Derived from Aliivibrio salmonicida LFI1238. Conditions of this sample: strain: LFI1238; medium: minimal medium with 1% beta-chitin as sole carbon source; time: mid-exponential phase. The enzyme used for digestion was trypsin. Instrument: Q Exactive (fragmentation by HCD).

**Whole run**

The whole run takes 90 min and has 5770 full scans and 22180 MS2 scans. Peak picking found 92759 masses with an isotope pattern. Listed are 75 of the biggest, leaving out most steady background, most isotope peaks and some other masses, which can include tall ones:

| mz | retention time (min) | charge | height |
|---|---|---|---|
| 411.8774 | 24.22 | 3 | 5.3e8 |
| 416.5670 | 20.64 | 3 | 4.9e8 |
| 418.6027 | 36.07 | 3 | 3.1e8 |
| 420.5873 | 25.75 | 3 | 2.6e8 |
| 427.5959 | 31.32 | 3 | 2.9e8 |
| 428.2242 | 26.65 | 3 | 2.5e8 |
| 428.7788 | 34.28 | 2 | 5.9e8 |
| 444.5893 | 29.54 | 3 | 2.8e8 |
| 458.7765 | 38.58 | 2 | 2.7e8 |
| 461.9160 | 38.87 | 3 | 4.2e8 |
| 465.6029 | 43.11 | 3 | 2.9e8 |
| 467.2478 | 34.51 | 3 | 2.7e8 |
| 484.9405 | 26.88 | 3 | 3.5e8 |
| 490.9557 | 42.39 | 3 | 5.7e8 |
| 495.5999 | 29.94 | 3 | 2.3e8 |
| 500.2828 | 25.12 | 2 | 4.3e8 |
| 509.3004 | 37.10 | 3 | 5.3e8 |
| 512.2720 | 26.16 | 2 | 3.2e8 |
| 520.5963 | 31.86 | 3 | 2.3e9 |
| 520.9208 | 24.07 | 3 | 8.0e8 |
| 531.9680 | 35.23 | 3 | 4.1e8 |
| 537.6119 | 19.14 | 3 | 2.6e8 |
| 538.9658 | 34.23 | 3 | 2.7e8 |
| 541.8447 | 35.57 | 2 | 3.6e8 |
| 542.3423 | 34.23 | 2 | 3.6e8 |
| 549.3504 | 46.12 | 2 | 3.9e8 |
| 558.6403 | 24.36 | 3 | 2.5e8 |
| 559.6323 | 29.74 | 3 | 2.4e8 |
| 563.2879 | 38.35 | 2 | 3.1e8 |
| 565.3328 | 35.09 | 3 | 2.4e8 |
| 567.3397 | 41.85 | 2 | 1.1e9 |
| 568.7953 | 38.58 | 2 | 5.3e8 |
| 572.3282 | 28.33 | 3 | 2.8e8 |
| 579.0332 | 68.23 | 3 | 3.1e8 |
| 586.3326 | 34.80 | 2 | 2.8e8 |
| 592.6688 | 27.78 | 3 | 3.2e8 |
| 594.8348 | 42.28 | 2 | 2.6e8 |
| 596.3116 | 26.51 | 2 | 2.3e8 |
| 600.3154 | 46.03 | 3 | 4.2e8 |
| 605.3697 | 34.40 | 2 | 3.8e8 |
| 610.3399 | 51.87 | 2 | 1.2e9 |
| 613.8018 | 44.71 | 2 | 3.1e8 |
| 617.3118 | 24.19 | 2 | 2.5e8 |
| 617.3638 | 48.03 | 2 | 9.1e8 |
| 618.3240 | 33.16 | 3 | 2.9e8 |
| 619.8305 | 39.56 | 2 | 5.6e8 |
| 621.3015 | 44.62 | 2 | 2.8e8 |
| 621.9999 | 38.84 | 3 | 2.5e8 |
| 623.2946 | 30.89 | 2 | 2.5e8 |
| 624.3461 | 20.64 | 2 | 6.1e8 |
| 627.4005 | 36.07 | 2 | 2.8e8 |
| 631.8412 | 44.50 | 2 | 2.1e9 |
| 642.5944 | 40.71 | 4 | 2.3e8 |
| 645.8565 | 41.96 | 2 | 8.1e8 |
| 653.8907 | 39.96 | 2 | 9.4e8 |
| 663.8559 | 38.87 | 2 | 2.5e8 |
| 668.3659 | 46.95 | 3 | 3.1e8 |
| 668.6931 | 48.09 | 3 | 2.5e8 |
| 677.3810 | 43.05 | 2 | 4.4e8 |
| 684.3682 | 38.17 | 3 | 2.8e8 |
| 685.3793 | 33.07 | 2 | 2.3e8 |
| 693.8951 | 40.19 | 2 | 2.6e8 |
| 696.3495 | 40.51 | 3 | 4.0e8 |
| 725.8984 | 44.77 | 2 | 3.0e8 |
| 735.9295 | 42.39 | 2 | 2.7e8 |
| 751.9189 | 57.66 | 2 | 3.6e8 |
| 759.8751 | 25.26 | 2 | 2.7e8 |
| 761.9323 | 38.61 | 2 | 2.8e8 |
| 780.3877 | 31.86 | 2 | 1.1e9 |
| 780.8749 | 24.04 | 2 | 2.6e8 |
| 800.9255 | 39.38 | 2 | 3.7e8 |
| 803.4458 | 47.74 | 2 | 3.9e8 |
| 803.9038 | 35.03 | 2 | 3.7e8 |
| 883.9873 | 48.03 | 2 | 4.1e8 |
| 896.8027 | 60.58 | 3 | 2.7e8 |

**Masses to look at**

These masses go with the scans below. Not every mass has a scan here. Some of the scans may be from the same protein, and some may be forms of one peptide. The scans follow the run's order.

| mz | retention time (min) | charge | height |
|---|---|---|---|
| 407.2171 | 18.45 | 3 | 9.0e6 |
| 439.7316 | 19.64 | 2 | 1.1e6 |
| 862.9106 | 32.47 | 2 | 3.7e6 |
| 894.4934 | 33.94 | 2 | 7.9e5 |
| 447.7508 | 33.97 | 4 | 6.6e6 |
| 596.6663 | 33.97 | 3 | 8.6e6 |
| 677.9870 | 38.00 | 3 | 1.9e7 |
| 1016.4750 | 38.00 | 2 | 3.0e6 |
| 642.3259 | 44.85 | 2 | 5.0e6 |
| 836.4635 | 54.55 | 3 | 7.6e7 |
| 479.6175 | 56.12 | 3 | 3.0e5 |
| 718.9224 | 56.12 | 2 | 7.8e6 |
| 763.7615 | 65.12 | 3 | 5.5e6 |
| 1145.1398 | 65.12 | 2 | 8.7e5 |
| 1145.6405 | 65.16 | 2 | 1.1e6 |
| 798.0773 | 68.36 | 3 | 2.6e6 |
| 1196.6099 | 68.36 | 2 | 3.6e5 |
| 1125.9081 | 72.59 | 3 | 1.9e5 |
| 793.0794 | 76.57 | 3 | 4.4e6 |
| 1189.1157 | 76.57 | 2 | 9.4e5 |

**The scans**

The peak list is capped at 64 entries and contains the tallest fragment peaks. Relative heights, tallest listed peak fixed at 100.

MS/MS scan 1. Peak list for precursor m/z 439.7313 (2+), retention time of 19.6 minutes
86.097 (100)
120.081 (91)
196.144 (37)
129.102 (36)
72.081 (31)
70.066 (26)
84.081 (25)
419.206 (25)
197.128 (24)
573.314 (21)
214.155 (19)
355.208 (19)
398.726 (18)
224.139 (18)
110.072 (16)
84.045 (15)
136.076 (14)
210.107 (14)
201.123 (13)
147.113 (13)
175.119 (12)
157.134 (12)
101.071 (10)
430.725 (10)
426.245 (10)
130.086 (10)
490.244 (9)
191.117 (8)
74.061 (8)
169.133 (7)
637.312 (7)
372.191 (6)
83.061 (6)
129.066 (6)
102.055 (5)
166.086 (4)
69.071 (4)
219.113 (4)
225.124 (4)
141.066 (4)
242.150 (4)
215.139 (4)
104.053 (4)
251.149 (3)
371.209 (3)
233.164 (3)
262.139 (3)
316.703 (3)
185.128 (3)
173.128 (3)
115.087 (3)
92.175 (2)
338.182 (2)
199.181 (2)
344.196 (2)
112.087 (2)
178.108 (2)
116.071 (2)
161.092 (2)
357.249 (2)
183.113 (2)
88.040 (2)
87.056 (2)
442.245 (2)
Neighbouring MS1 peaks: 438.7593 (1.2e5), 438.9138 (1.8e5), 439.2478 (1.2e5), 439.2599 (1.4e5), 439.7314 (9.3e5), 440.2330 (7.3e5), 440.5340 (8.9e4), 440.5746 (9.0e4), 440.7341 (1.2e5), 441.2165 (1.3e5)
Marked peaks:
70.066 → immonium P
84.045 → immonium Q-NH3
86.097 → immonium L/I
101.071 → a(1)
104.053 → immonium M
112.087 → immonium R-NH3
120.081 → immonium F
175.119 → y(1)
191.117 → int(FA-CO)
214.155 → a(2)
219.113 → int(FA)
224.139 → b(2)-H2O
225.124 → b(2)-NH3
242.150 → b(2)
355.208 → y(3)-CH4SO
371.209 → b(3)-H2O
372.191 → b(3)-NH3
419.206 → y(3)
426.245 → y(4)-CH4SO
430.725 → prec-H2O++
442.245 → b(4)-H2O
490.244 → y(4)
573.314 → y(5)-CH4SO
637.312 → y(5)
Candidates, best first: {"QLFAPM[Oxidation]R": 0.99}
Protein: Probable HTH-type transcriptional regulator LeuO (leuO, B6EMM9)

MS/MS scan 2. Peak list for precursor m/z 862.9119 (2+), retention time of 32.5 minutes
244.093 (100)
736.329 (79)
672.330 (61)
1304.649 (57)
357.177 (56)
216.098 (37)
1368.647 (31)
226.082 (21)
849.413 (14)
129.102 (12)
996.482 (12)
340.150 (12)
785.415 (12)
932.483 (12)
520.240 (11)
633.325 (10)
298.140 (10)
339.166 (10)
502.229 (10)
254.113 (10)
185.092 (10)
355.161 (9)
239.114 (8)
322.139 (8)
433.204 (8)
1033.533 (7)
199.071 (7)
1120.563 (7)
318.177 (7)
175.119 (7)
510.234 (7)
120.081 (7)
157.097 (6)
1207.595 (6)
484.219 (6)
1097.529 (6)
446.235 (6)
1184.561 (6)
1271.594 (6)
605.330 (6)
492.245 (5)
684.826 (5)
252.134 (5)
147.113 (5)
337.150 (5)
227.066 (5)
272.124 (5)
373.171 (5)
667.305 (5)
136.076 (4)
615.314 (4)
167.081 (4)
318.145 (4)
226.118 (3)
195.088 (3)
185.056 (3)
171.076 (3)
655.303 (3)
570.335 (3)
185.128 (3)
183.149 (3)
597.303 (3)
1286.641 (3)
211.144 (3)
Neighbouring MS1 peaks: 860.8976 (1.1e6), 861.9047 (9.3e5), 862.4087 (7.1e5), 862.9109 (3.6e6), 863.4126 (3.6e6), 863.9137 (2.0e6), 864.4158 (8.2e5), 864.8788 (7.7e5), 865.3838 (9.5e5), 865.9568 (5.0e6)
Marked peaks:
120.081 → immonium F
157.097 → int(PS-CO)
167.081 → int(PS-H2O)
175.119 → y(1)
183.149 → int(LP-CO)
185.092 → int(PS)
211.144 → int(LP)
216.098 → a(2)
226.082 → b(2)-H2O
227.066 → b(2)-NH3
244.093 → b(2)
254.113 → int(PSS-H2O)
272.124 → int(PSS)
339.166 → b(3)-H2O
340.150 → b(3)-NH3
357.177 → b(3)
373.171 → int(PSST)
446.235 → y(4)-CH4SO
510.234 → y(4)
520.240 → int(PSSTF)
633.325 → int(PSSTFI)
672.330 → y(6)-CH4SO
684.826 → y(12)++
736.329 → y(6)
785.415 → y(7)-CH4SO
849.413 → y(7)
932.483 → y(8)-CH4SO
996.482 → y(8)
1033.533 → y(9)-CH4SO
1097.529 → y(9)
1120.563 → y(10)-CH4SO
1184.561 → y(10)
1207.595 → y(11)-CH4SO
1271.594 → y(11)
1304.649 → y(12)-CH4SO
1368.647 → y(12)
Candidates, best first: {"NELPSSTFIPETSM[Oxidation]R": 0.99}
Protein: Probable HTH-type transcriptional regulator LeuO (leuO, B6EMM9)

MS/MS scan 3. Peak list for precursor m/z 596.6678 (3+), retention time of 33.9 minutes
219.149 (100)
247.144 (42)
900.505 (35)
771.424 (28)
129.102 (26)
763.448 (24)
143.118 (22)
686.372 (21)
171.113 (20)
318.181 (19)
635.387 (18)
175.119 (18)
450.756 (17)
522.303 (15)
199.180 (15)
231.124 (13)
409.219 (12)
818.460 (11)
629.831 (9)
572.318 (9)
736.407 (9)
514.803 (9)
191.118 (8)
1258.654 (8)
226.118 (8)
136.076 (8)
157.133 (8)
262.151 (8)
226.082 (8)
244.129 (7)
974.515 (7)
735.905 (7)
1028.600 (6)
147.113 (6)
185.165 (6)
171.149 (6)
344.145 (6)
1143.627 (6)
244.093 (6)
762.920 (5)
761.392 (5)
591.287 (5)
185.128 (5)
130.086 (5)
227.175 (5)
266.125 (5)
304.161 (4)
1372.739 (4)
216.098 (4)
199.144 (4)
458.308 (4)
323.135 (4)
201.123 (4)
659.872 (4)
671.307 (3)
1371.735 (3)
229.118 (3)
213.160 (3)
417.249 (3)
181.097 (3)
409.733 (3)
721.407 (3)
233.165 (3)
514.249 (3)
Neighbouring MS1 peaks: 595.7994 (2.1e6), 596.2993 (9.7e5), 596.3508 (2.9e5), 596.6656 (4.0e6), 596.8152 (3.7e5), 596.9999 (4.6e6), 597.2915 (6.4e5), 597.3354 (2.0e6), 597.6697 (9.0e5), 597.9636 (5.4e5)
Marked peaks:
143.118 → int(VA-CO)
171.113 → int(VA)
175.119 → y(1)
185.165 → int(VL-CO)
199.180 → int(LL-CO)
201.123 → int(LD-CO)
213.160 → int(VL)
219.149 → a(2)
227.175 → int(LL)
229.118 → int(LD)
244.129 → int(DK)
247.144 → b(2)
262.151 → y(2)
266.125 → int(HQ)
318.181 → b(3)
344.145 → int(LDD)
409.219 → y(3)
417.249 → b(4)
450.756 → y(7)++
514.803 → y(8)++
522.303 → y(4)
572.318 → y(9)++
629.831 → y(10)++
635.387 → y(5)
686.372 → y(11)++
735.905 → y(12)++
736.407 → y(12)++ 13C
763.448 → y(6)
771.424 → y(13)++
900.505 → y(7)
1028.600 → y(8)
1143.627 → y(9)
1258.654 → y(10)
1371.735 → y(11)
1372.739 → y(11) 13C
Candidates, best first: {"FVAVLDDKHQLLFSR": 0.99}
Protein: Uncharacterized protein (VSAL_II0226, B6EQK5)

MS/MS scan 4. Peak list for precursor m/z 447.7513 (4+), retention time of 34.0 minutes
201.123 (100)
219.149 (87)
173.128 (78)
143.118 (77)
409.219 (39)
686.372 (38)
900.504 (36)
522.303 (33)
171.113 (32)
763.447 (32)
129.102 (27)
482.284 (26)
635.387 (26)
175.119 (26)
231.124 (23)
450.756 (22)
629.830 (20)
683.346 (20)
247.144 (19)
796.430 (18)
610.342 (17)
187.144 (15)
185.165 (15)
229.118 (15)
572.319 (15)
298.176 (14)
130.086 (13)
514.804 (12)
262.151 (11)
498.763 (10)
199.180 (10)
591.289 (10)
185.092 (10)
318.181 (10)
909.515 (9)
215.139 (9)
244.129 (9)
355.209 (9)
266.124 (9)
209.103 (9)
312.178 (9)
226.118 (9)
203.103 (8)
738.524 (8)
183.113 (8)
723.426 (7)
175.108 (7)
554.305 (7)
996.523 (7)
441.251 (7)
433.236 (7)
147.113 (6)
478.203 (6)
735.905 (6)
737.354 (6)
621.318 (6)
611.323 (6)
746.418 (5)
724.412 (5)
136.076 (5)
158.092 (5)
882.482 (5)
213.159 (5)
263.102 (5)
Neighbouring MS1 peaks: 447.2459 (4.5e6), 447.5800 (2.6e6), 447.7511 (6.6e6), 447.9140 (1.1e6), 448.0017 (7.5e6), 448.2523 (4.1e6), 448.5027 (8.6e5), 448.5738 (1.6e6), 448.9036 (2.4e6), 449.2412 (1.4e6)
Same neutral mass as scan 3, in a different charge state and at about the same time. Shared peaks include scan 3's y(6), y(7), y(7)++, y(8)++, y(9)++, y(10)++, y(11)++ and y(12)++.
Marked peaks:
158.092 → y(1)-NH3
175.119 → y(1)
219.149 → a(2)
247.144 → b(2)
262.151 → y(2)
318.181 → b(3)
409.219 → y(3)
450.756 → y(7)++
514.804 → y(8)++
522.303 → y(4)
572.319 → y(9)++
621.318 → y(10)-NH3++
629.830 → y(10)++
635.387 → y(5)
686.372 → y(11)++
735.905 → y(12)++
746.418 → y(6)-NH3
763.447 → y(6)
900.504 → y(7)
Candidates, best first: {"FVAVLDDKHQLLFSR": 0.99}
Protein: Uncharacterized protein (VSAL_II0226, B6EQK5)
Probable second peptide in the scan: DLTTLIEQAHAK, 3+, precursor 447.25. Ions: y(1) 147.113, b(2) 229.118, y(3) 355.209, y(5) 554.305, y(6) 683.346, y(7) 796.430, y(8) 909.515

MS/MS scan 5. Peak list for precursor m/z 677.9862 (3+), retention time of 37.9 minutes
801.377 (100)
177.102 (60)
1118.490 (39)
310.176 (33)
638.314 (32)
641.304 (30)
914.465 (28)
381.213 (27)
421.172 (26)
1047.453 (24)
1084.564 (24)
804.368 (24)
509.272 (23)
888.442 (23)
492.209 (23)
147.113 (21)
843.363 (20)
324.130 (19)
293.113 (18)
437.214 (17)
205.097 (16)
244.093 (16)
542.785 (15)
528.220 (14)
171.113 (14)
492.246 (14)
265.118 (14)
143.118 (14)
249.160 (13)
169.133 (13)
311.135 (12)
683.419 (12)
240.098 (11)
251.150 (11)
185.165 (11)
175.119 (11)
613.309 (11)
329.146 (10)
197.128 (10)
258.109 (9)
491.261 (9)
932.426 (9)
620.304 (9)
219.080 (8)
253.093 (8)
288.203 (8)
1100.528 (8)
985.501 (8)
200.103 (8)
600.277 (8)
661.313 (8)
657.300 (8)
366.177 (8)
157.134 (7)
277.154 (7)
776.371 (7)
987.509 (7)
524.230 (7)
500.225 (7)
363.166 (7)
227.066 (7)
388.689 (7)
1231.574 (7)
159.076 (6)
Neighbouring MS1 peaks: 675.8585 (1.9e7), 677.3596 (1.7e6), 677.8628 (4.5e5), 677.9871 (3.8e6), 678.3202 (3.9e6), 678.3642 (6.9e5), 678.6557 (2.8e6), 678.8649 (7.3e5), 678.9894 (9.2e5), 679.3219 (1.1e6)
Marked peaks:
147.113 → y(1)
177.102 → a(2)
200.103 → int(QA)
205.097 → b(2)
240.098 → int(EQ-H2O)
244.093 → int(QD)
249.160 → int(LY-CO)
251.150 → int(HL)
253.093 → int(DH)
258.109 → int(EQ)
265.118 → int(YE-CO)
277.154 → int(LY)
293.113 → int(YE)
310.176 → y(2)
311.135 → int(EQA-H2O)
324.130 → int(ADH)
329.146 → int(EQA)
363.166 → int(QAY)
366.177 → int(DHL)
381.213 → y(3)
421.172 → int(YEQ)
437.214 → int(ADHL)
491.261 → y(4)-H2O
492.209 → int(YEQA)
492.246 → y(4)-NH3
500.225 → a(5)
509.272 → y(4)
524.230 → b(9)++
528.220 → b(5)
613.309 → a(6)
620.304 → y(5)-H2O
638.314 → y(5)
641.304 → b(6)
776.371 → a(7)
801.377 → y(6)
804.368 → b(7)
914.465 → y(7)
932.426 → b(8)
985.501 → y(8)
1047.453 → b(9)
1100.528 → y(9)
1118.490 → b(10)
1231.574 → b(11)
Candidates, best first: {"GFADHLYQDAIYEQAYK": 0.99}
Protein: Probable HTH-type transcriptional regulator LeuO (leuO, B6EMM9)
Probable second peptide in the scan: GITPVNIEDELR, 2+, precursor 678.36. Ions: b(2) 171.113, y(1) 175.119, y(2) 288.203, y(5) 661.313, y(7) 888.442, y(8) 987.509, y(9) 1084.564

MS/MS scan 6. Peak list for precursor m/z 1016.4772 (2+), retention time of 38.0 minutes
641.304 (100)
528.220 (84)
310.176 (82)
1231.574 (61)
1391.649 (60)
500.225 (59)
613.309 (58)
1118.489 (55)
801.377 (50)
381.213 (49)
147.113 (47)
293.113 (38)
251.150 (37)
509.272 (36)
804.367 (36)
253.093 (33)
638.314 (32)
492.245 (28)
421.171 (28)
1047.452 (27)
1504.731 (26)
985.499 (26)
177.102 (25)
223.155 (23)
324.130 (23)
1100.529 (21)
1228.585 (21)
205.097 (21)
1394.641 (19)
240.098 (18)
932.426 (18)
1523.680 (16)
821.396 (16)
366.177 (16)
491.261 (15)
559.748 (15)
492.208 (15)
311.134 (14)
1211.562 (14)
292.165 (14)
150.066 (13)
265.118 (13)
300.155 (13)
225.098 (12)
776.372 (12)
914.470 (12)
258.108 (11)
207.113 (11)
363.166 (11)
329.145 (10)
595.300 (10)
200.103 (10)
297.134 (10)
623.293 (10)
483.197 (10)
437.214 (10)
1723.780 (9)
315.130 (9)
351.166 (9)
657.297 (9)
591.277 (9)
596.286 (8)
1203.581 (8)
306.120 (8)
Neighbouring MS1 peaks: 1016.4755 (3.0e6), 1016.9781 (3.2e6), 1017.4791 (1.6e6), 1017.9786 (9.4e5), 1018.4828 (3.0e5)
Same neutral mass as scan 5, at another charge and at about the same time. The peaks in common include scan 5's y(1), y(2), y(3), y(4), y(5), y(6), y(8) and y(9).
Marked peaks:
147.113 → y(1)
177.102 → a(2)
200.103 → int(QA)
205.097 → b(2)
223.155 → int(HL-CO)
225.098 → int(DH-CO)
240.098 → int(EQ-H2O)
251.150 → int(HL)
253.093 → int(DH)
258.108 → int(EQ)
265.118 → int(YE-CO)
292.165 → y(2)-H2O
293.113 → int(YE)
300.155 → int(DAI)
310.176 → y(2)
311.134 → int(EQA-H2O)
315.130 → int(QDA)
324.130 → int(ADH)
329.145 → int(EQA)
363.166 → int(QAY)
366.177 → int(DHL)
381.213 → y(3)
421.171 → int(YEQ)
437.214 → int(ADHL)
491.261 → y(4)-H2O
492.208 → int(YEQA)
492.245 → y(4)-NH3
500.225 → a(5)
509.272 → y(4)
528.220 → b(5)
559.748 → b(10)++
613.309 → a(6)
623.293 → b(6)-H2O
638.314 → y(5)
641.304 → b(6)
776.372 → a(7)
801.377 → y(6)
804.367 → b(7)
821.396 → y(13)++
932.426 → b(8)
985.499 → y(8)
1047.452 → b(9)
1100.529 → y(9)
1118.489 → b(10)
1203.581 → a(11)
1211.562 → y(10)-NH3
1228.585 → y(10)
1231.574 → b(11)
1391.649 → y(11)
1394.641 → b(12)
1504.731 → y(12)
1523.680 → b(13)
Candidates, best first: {"GFADHLYQDAIYEQAYK": 0.99}
Protein: Probable HTH-type transcriptional regulator LeuO (leuO, B6EMM9)

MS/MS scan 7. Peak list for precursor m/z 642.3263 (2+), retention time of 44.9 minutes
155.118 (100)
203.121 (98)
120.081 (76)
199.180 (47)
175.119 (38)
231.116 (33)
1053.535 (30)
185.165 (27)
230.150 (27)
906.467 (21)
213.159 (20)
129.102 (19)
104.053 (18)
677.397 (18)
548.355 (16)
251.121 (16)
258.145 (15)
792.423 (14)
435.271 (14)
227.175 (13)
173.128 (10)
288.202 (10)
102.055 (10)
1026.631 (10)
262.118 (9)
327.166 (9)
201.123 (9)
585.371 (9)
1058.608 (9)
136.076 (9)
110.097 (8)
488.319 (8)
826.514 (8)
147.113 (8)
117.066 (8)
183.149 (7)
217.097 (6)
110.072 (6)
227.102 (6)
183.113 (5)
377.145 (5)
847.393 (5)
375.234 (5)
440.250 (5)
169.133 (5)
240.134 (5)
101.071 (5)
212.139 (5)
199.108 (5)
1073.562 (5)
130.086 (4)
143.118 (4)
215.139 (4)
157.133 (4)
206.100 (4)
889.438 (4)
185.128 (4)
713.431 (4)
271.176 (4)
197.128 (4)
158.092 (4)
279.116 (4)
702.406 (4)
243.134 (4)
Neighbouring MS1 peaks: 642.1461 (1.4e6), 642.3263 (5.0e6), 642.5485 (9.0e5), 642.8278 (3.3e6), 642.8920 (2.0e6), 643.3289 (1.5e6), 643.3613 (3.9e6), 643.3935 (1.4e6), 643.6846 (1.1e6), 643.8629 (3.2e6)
Marked peaks:
102.055 → immonium E
104.053 → immonium M
120.081 → immonium F
158.092 → y(1)-NH3
175.119 → y(1)
203.121 → a(2)
215.139 → int(EL-CO)
231.116 → b(2)
243.134 → int(EL)
251.121 → int(MF-CO)
262.118 → int(FN)
271.176 → y(2)-NH3
279.116 → int(MF)
288.202 → y(2)
377.145 → int(FND)
435.271 → y(3)
548.355 → y(4)
677.397 → y(5)
792.423 → y(6)
889.438 → y(7)-NH3
906.467 → y(7)
1053.535 → y(8)
Candidates, best first: {"VMFNDELFIR": 0.99}
Protein: Probable HTH-type transcriptional regulator LeuO (leuO, B6EMM9)

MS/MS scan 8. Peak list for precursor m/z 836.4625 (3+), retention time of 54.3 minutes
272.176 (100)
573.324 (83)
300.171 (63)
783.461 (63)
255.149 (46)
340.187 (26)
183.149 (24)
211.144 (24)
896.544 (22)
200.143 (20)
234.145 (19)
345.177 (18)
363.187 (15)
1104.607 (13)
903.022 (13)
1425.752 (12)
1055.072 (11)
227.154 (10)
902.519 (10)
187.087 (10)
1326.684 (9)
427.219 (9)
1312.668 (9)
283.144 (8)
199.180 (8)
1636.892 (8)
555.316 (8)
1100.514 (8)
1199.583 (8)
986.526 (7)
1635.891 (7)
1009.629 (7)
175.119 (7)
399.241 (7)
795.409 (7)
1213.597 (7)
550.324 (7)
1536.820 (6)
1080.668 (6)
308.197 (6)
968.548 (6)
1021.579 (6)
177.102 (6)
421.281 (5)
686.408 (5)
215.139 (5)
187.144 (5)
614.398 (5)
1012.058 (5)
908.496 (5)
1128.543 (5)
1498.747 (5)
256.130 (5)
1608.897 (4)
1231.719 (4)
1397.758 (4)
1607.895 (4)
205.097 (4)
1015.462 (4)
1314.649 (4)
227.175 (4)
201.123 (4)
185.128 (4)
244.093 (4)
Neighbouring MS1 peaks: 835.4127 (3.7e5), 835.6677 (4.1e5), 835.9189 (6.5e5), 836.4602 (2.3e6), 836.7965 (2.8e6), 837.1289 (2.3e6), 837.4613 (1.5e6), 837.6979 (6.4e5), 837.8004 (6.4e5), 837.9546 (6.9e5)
Marked peaks:
183.149 → int(LP-CO)
185.128 → int(LA)
199.180 → int(IL-CO)
211.144 → int(LP)
227.175 → int(IL)
234.145 → y(2)
244.093 → int(DQ)
272.176 → a(2)
300.171 → b(2)
308.197 → int(PLP)
340.187 → int(PIE)
345.177 → y(3)-H2O
363.187 → y(3)
399.241 → b(3)
421.281 → int(LPLP)
427.219 → int(PIES)
550.324 → int(PLPIE)
555.316 → y(5)-H2O
573.324 → y(5)
686.408 → y(6)
783.461 → y(7)
896.544 → y(8)
902.519 → y(16)++
903.022 → y(16)++ 13C
1009.629 → y(9)
1055.072 → y(19)++
1080.668 → y(10)
1104.607 → y(20)++
1498.747 → b(13)
Candidates, best first: {"WLVSSMPNRDQLAILPLPIESK": 0.99}
Protein: Probable HTH-type transcriptional regulator LeuO (leuO, B6EMM9)

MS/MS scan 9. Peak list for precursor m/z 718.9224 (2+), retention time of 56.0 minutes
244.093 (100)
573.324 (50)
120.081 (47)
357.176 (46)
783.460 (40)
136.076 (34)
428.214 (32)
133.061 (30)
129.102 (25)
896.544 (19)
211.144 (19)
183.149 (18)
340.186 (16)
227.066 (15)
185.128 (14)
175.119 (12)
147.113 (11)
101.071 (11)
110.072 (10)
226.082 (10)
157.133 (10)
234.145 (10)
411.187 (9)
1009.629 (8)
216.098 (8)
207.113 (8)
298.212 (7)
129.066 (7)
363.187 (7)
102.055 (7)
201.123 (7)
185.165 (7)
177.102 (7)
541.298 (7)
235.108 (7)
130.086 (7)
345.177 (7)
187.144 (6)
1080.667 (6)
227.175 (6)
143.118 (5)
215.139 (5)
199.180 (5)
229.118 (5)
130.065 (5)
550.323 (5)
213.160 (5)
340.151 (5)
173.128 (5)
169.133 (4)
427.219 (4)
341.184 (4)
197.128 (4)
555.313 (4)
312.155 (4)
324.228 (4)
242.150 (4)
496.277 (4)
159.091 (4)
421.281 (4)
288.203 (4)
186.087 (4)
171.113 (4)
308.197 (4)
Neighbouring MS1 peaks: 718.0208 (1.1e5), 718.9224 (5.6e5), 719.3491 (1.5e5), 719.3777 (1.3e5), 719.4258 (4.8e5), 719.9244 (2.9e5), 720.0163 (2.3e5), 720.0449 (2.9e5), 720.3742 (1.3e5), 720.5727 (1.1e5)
Relative to scan 8, this peptide measures about 1070.54 Da lighter. Shared peaks include that scan's y(2), y(3), y(5), y(7), y(8), y(9) and y(10). Moved by the same mass: scan 8's b(13) to 428.214 (b(4) here).
Marked peaks:
101.071 → immonium Q
102.055 → immonium E
129.102 → y(1)-H2O
130.086 → y(1)-NH3
147.113 → y(1)
157.133 → int(LA-CO)
183.149 → int(LP-CO)
185.128 → int(LA)
199.180 → int(IL-CO)
211.144 → int(LP)
216.098 → a(2)
226.082 → b(2)-H2O
227.066 → b(2)-NH3
227.175 → int(IL)
234.145 → y(2)
242.150 → int(QL)
244.093 → b(2)
298.212 → int(LAI)
308.197 → int(PLP)
324.228 → int(ILP)
340.151 → b(3)-NH3
340.186 → int(PIE)
345.177 → y(3)-H2O
357.176 → b(3)
363.187 → y(3)
411.187 → b(4)-NH3
421.281 → int(LPLP)
427.219 → int(PIES)
428.214 → b(4)
541.298 → b(5)
550.323 → int(PLPIE)
555.313 → y(5)-H2O
573.324 → y(5)
783.460 → y(7)
896.544 → y(8)
1009.629 → y(9)
1080.667 → y(10)
Candidates, best first: {"DQLAILPLPIESK": 0.99}
Protein: Probable HTH-type transcriptional regulator LeuO (leuO, B6EMM9)

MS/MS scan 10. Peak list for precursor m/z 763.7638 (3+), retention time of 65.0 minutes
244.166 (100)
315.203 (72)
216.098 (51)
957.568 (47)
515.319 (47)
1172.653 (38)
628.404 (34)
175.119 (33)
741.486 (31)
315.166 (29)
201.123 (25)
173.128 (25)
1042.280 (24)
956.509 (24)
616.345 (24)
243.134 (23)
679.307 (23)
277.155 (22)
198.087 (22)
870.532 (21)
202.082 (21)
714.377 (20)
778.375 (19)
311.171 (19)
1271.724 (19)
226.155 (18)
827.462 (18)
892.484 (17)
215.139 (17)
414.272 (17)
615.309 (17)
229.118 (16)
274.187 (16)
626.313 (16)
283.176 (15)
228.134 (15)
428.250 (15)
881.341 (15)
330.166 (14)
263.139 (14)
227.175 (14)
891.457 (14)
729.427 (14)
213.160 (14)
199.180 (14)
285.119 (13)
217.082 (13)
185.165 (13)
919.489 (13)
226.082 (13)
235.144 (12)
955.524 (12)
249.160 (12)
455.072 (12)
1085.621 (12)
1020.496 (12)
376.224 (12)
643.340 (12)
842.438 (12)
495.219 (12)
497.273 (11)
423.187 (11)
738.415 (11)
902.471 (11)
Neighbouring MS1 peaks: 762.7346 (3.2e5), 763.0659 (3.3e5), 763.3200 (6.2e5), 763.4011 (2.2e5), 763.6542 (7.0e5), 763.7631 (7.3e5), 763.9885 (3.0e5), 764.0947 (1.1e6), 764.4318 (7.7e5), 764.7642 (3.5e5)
Marked peaks:
173.128 → int(SI-CO)
198.087 → b(3)-H2O
199.180 → int(IL-CO)
201.123 → int(SI)
202.082 → int(SN)
215.139 → int(IT)
216.098 → b(3)
217.082 → int(SE)
226.155 → y(2)-H2O
227.175 → int(IL)
228.134 → int(NI)
235.144 → int(YV-CO)
243.134 → int(EL)
244.166 → y(2)
249.160 → y(5)-H2O++
263.139 → int(YV)
277.155 → int(LY)
311.171 → b(4)-H2O
315.166 → int(ISN)
315.203 → y(3)
330.166 → int(SEL)
376.224 → int(LYV)
414.272 → y(4)
428.250 → int(ISNI)
515.319 → y(5)
626.313 → b(7)-NH3
628.404 → y(6)
643.340 → b(7)
738.415 → b(8)-H2O
741.486 → y(7)
870.532 → y(8)
919.489 → b(9)
957.568 → y(9)
1085.621 → y(10)
1172.653 → y(11)
1271.724 → y(12)
Candidates, best first: {"GASISNILYVVSQSELITVAPK": 0.99}
Protein: Probable HTH-type transcriptional regulator LeuO (leuO, B6EMM9)

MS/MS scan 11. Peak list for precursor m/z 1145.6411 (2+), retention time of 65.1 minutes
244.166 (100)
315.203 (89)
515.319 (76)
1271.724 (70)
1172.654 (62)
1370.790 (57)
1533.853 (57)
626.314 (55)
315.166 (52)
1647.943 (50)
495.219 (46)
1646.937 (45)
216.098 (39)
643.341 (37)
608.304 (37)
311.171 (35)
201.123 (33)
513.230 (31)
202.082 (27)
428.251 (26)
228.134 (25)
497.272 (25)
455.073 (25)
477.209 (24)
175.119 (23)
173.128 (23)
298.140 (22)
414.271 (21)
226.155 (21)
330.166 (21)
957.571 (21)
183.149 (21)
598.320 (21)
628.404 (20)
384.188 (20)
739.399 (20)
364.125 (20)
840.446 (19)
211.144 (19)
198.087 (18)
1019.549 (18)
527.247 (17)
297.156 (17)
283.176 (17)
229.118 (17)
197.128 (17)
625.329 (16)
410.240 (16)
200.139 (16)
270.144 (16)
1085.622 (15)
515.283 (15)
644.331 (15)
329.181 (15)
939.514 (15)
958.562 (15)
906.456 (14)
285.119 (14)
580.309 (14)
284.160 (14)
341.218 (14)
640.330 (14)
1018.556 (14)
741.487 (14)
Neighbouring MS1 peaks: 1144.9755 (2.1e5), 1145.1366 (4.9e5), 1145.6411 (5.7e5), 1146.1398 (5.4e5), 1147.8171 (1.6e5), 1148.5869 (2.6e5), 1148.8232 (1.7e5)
Marked peaks:
173.128 → int(SI-CO)
198.087 → b(3)-H2O
200.139 → int(NI-CO)
201.123 → int(SI)
202.082 → int(SN)
216.098 → b(3)
226.155 → y(2)-H2O
228.134 → int(NI)
244.166 → y(2)
297.156 → int(ISN-H2O)
311.171 → b(4)-H2O
315.166 → int(ISN)
315.203 → y(3)
329.181 → b(4)
330.166 → int(SEL)
341.218 → int(NIL)
414.271 → y(4)
428.251 → int(ISNI)
513.230 → b(6)-NH3
515.319 → y(5)
625.329 → b(7)-H2O
626.314 → b(7)-NH3
628.404 → y(6)
643.341 → b(7)
739.399 → b(8)-NH3
741.487 → y(7)
957.571 → y(9)
1018.556 → b(10)
1085.622 → y(10)
1172.654 → y(11)
1271.724 → y(12)
1370.790 → y(13)
1533.853 → y(14)
1646.937 → y(15)
1647.943 → y(15) 13C
Candidates, best first: {"GASISNILYVVSQSELITVAPK picked at isotope +1": 0.99}
Protein: Probable HTH-type transcriptional regulator LeuO (leuO, B6EMM9)

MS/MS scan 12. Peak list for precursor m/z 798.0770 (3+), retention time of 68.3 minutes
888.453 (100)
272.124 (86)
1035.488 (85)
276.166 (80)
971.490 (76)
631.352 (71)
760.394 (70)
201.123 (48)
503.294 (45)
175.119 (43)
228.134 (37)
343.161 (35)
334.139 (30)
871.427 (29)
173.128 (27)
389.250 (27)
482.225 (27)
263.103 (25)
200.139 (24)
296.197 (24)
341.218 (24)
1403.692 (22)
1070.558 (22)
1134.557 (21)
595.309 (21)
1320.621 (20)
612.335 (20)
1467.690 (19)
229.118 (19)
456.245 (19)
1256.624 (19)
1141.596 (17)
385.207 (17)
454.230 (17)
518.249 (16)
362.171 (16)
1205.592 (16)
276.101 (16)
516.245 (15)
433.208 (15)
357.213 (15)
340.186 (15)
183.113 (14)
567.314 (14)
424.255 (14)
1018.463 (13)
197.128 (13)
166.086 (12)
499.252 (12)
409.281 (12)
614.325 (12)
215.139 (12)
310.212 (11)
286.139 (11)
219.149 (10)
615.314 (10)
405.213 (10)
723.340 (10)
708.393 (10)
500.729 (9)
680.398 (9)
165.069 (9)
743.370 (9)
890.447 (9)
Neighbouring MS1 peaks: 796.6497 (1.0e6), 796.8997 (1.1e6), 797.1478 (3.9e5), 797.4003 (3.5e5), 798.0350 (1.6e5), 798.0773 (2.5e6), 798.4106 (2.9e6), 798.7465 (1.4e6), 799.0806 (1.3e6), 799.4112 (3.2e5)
Marked peaks:
173.128 → int(TV-CO)
175.119 → y(1)
183.113 → int(TV-H2O)
197.128 → int(LT-H2O)
200.139 → int(LN-CO)
201.123 → int(TV)
215.139 → int(LT)
228.134 → int(LN)
229.118 → int(DL)
263.103 → int(FD)
272.124 → b(3)
276.101 → int(M[Oxidation]Q)
276.166 → y(2)
286.139 → int(DAV)
334.139 → int(FDA)
341.218 → int(LNL)
343.161 → int(DLN)
357.213 → a(4)
362.171 → int(VFD)
385.207 → b(4)
389.250 → y(3)
433.208 → int(VFDA)
456.245 → int(DLNL)
482.225 → b(5)-NH3
499.252 → b(5)
503.294 → y(4)
518.249 → y(8)++
595.309 → b(6)-NH3
612.335 → b(6)
614.325 → y(5)-NH3
631.352 → y(5)
708.393 → b(7)-NH3
743.370 → y(6)-NH3
760.394 → y(6)
871.427 → y(7)-NH3
888.453 → y(7)
971.490 → y(8)-CH4SO
1018.463 → y(8)-NH3
1035.488 → y(8)
1070.558 → y(9)-CH4SO
1134.557 → y(9)
1141.596 → y(10)-CH4SO
1205.592 → y(10)
1256.624 → y(11)-CH4SO
1320.621 → y(11)
1403.692 → y(12)-CH4SO
1467.690 → y(12)
Candidates, best first: {"GVDLNLLTVFDAVM[Oxidation]QEQNITR": 0.99}
Protein: Probable HTH-type transcriptional regulator LeuO (leuO, B6EMM9)

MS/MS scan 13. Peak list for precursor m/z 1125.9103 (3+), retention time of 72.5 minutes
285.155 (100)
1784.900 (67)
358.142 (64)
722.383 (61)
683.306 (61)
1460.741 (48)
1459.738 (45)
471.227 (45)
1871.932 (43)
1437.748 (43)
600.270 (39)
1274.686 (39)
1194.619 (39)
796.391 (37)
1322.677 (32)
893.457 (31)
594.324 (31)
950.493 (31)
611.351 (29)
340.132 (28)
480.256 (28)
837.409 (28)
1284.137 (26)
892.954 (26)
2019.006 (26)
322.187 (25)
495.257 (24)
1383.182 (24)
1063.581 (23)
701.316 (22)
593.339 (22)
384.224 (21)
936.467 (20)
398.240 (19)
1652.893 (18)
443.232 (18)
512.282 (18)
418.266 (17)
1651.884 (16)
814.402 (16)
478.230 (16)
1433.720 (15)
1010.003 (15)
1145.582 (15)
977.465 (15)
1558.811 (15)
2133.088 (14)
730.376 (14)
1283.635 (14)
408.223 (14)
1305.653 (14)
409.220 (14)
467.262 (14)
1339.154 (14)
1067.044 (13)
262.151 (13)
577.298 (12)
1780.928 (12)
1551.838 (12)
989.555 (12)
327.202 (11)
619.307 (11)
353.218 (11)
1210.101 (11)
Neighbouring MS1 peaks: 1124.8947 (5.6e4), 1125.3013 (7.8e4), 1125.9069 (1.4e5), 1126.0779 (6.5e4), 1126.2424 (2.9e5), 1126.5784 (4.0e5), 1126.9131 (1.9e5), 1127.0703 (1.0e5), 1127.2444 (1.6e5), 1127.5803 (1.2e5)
Marked peaks:
262.151 → y(2)
285.155 → b(3)
327.202 → int(LNV)
384.224 → int(GLNV)
398.240 → b(4)
409.220 → y(3)
480.256 → y(4)
495.257 → b(5)-NH3
512.282 → b(5)
593.339 → y(5)
594.324 → b(6)-NH3
611.351 → b(6)
722.383 → y(6)
730.376 → y(12)++
837.409 → y(7)
892.954 → y(15)++
893.457 → y(15)++ 13C
936.467 → y(16)++
950.493 → y(8)
1010.003 → y(17)++
1063.581 → y(9)
1145.582 → y(20)++
1194.619 → y(10)
1210.101 → y(21)++
1283.635 → y(22)++
1284.137 → y(22)++ 13C
1305.653 → y(11)-NH3
1322.677 → y(11)
1339.154 → y(23)-NH3++
1383.182 → y(24)++
1459.738 → y(12)
1460.741 → y(12) 13C
1558.811 → y(13)
1784.900 → y(15)
1871.932 → y(16)
2019.006 → y(17)
Candidates, best first: {"NIGLNVAQFESALFSPEVHQMLLDEIAFSR": 0.99}
Protein: DSBA-like thioredoxin domain-containing protein (VSAL_II0075, B6EQ61)

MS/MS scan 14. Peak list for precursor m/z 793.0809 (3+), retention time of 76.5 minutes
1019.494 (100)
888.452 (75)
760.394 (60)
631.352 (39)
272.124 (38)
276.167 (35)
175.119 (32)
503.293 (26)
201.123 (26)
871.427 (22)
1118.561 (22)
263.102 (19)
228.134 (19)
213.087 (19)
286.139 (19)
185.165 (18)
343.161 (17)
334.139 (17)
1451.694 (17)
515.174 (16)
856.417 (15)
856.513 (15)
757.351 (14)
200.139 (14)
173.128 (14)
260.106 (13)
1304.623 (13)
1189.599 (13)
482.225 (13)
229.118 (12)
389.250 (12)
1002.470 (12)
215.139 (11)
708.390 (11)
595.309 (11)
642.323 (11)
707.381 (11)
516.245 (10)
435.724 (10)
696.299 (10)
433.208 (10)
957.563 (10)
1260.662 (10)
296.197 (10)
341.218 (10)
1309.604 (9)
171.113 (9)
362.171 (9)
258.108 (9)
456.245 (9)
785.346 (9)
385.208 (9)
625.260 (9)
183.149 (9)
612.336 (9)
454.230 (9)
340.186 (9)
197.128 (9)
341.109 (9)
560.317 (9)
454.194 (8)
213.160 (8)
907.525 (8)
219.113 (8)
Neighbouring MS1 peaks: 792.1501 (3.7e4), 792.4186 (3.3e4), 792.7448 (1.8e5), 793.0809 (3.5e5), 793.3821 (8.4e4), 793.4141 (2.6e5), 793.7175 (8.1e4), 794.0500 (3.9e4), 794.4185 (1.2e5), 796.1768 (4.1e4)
Marked peaks:
171.113 → int(AV)
173.128 → int(TV-CO)
175.119 → y(1)
197.128 → int(LT-H2O)
200.139 → int(LN-CO)
201.123 → int(TV)
215.139 → int(LT)
228.134 → int(LN)
229.118 → int(DL)
258.108 → int(QE)
260.106 → int(MQ)
263.102 → int(FD)
272.124 → b(3)
276.167 → y(2)
286.139 → int(DAV)
334.139 → int(FDA)
341.218 → int(LNL)
343.161 → int(DLN)
362.171 → int(VFD)
385.208 → b(4)
389.250 → y(3)
433.208 → int(VFDA)
435.724 → y(7)-H2O++
456.245 → int(DLNL)
482.225 → b(5)-NH3
503.293 → y(4)
595.309 → y(10)++
612.336 → b(6)
631.352 → y(5)
708.390 → b(7)-NH3
760.394 → y(6)
871.427 → y(7)-NH3
888.452 → y(7)
907.525 → b(9)-H2O
1002.470 → y(8)-NH3
1019.494 → y(8)
1118.561 → y(9)
1189.599 → y(10)
1304.623 → y(11)
1451.694 → y(12)
Candidates, best first: {"GVDLNLLTVFDAVMQEQNITR picked at isotope +1": 0.99}
Protein: Probable HTH-type transcriptional regulator LeuO (leuO, B6EMM9)

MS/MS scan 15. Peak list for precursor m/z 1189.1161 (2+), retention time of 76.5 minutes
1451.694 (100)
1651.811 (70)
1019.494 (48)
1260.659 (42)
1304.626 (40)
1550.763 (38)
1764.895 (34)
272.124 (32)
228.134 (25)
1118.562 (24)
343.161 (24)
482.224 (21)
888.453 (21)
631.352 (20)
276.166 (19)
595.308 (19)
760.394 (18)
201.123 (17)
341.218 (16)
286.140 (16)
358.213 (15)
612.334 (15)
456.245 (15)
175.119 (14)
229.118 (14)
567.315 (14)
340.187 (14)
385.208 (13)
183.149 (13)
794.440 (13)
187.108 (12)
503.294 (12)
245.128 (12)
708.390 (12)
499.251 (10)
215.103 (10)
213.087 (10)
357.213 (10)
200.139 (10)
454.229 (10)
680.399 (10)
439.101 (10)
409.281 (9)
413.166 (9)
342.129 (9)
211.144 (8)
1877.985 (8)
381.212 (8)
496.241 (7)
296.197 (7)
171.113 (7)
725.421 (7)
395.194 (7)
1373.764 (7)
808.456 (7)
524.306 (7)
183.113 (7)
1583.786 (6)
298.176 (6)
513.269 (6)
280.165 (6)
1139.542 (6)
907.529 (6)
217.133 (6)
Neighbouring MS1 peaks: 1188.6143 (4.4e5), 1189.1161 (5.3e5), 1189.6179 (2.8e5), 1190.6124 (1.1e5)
Marked peaks:
171.113 → int(AV)
175.119 → y(1)
183.113 → int(TV-H2O)
187.108 → int(VD-CO)
200.139 → int(LN-CO)
201.123 → int(TV)
215.103 → int(VD)
228.134 → int(LN)
229.118 → int(DL)
272.124 → b(3)
276.166 → y(2)
286.140 → int(DAV)
341.218 → int(LNL)
343.161 → int(DLN)
357.213 → a(4)
385.208 → b(4)
456.245 → int(DLNL)
482.224 → b(5)-NH3
499.251 → b(5)
503.294 → y(4)
595.308 → y(10)++
612.334 → b(6)
631.352 → y(5)
708.390 → b(7)-NH3
725.421 → b(7)
760.394 → y(6)
808.456 → b(8)-H2O
888.453 → y(7)
907.529 → b(9)-H2O
1019.494 → y(8)
1118.562 → y(9)
1304.626 → y(11)
1451.694 → y(12)
1550.763 → y(13)
1651.811 → y(14)
1764.895 → y(15)
1877.985 → y(16)
Candidates, best first: {"GVDLNLLTVFDAVMQEQNITR picked at isotope +1": 0.99}
Protein: Probable HTH-type transcriptional regulator LeuO (leuO, B6EMM9)

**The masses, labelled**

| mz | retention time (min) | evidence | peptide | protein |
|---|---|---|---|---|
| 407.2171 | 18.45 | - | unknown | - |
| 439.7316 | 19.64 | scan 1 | QLFAPM[Oxidation]R | leuO |
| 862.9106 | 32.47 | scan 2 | NELPSSTFIPETSM[Oxidation]R | leuO |
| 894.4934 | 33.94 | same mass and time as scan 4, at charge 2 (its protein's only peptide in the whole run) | FVAVLDDKHQLLFSR | Uncharacterized protein (B6EQK5) (rests on one peptide) |
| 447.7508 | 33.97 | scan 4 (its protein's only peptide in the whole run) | FVAVLDDKHQLLFSR | Uncharacterized protein (B6EQK5) (rests on one peptide) |
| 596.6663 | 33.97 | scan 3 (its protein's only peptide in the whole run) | FVAVLDDKHQLLFSR | Uncharacterized protein (B6EQK5) (rests on one peptide) |
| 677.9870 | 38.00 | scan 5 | GFADHLYQDAIYEQAYK | leuO |
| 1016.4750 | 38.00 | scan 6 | GFADHLYQDAIYEQAYK | leuO |
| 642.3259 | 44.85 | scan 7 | VMFNDELFIR | leuO |
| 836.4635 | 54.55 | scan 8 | WLVSSMPNRDQLAILPLPIESK | leuO |
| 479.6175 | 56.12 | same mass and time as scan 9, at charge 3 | DQLAILPLPIESK | leuO |
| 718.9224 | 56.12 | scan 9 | DQLAILPLPIESK | leuO |
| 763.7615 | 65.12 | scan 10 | GASISNILYVVSQSELITVAPK | leuO |
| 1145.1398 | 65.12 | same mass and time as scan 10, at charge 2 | GASISNILYVVSQSELITVAPK | leuO |
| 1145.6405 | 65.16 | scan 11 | GASISNILYVVSQSELITVAPK picked at isotope +1 | leuO |
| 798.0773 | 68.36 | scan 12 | GVDLNLLTVFDAVM[Oxidation]QEQNITR | leuO |
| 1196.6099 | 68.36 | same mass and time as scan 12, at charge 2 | GVDLNLLTVFDAVM[Oxidation]QEQNITR | leuO |
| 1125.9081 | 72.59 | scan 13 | NIGLNVAQFESALFSPEVHQMLLDEIAFSR | DSBA-like thioredoxin domain-containing protein (B6EQ61) |
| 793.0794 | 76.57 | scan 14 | GVDLNLLTVFDAVMQEQNITR picked at isotope +1 | leuO |
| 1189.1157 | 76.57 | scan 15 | GVDLNLLTVFDAVMQEQNITR picked at isotope +1 | leuO |

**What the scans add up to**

- Scans 1, 2, 5, 6, 7, 8, 9, 10, 11, 12, 14 and 15: 8 peptides of Probable HTH-type transcriptional regulator LeuO (leuO, B6EMM9). These scans cover residues 21-41, 62-71, 84-90, 98-112 and 222-282 of its 324 residues.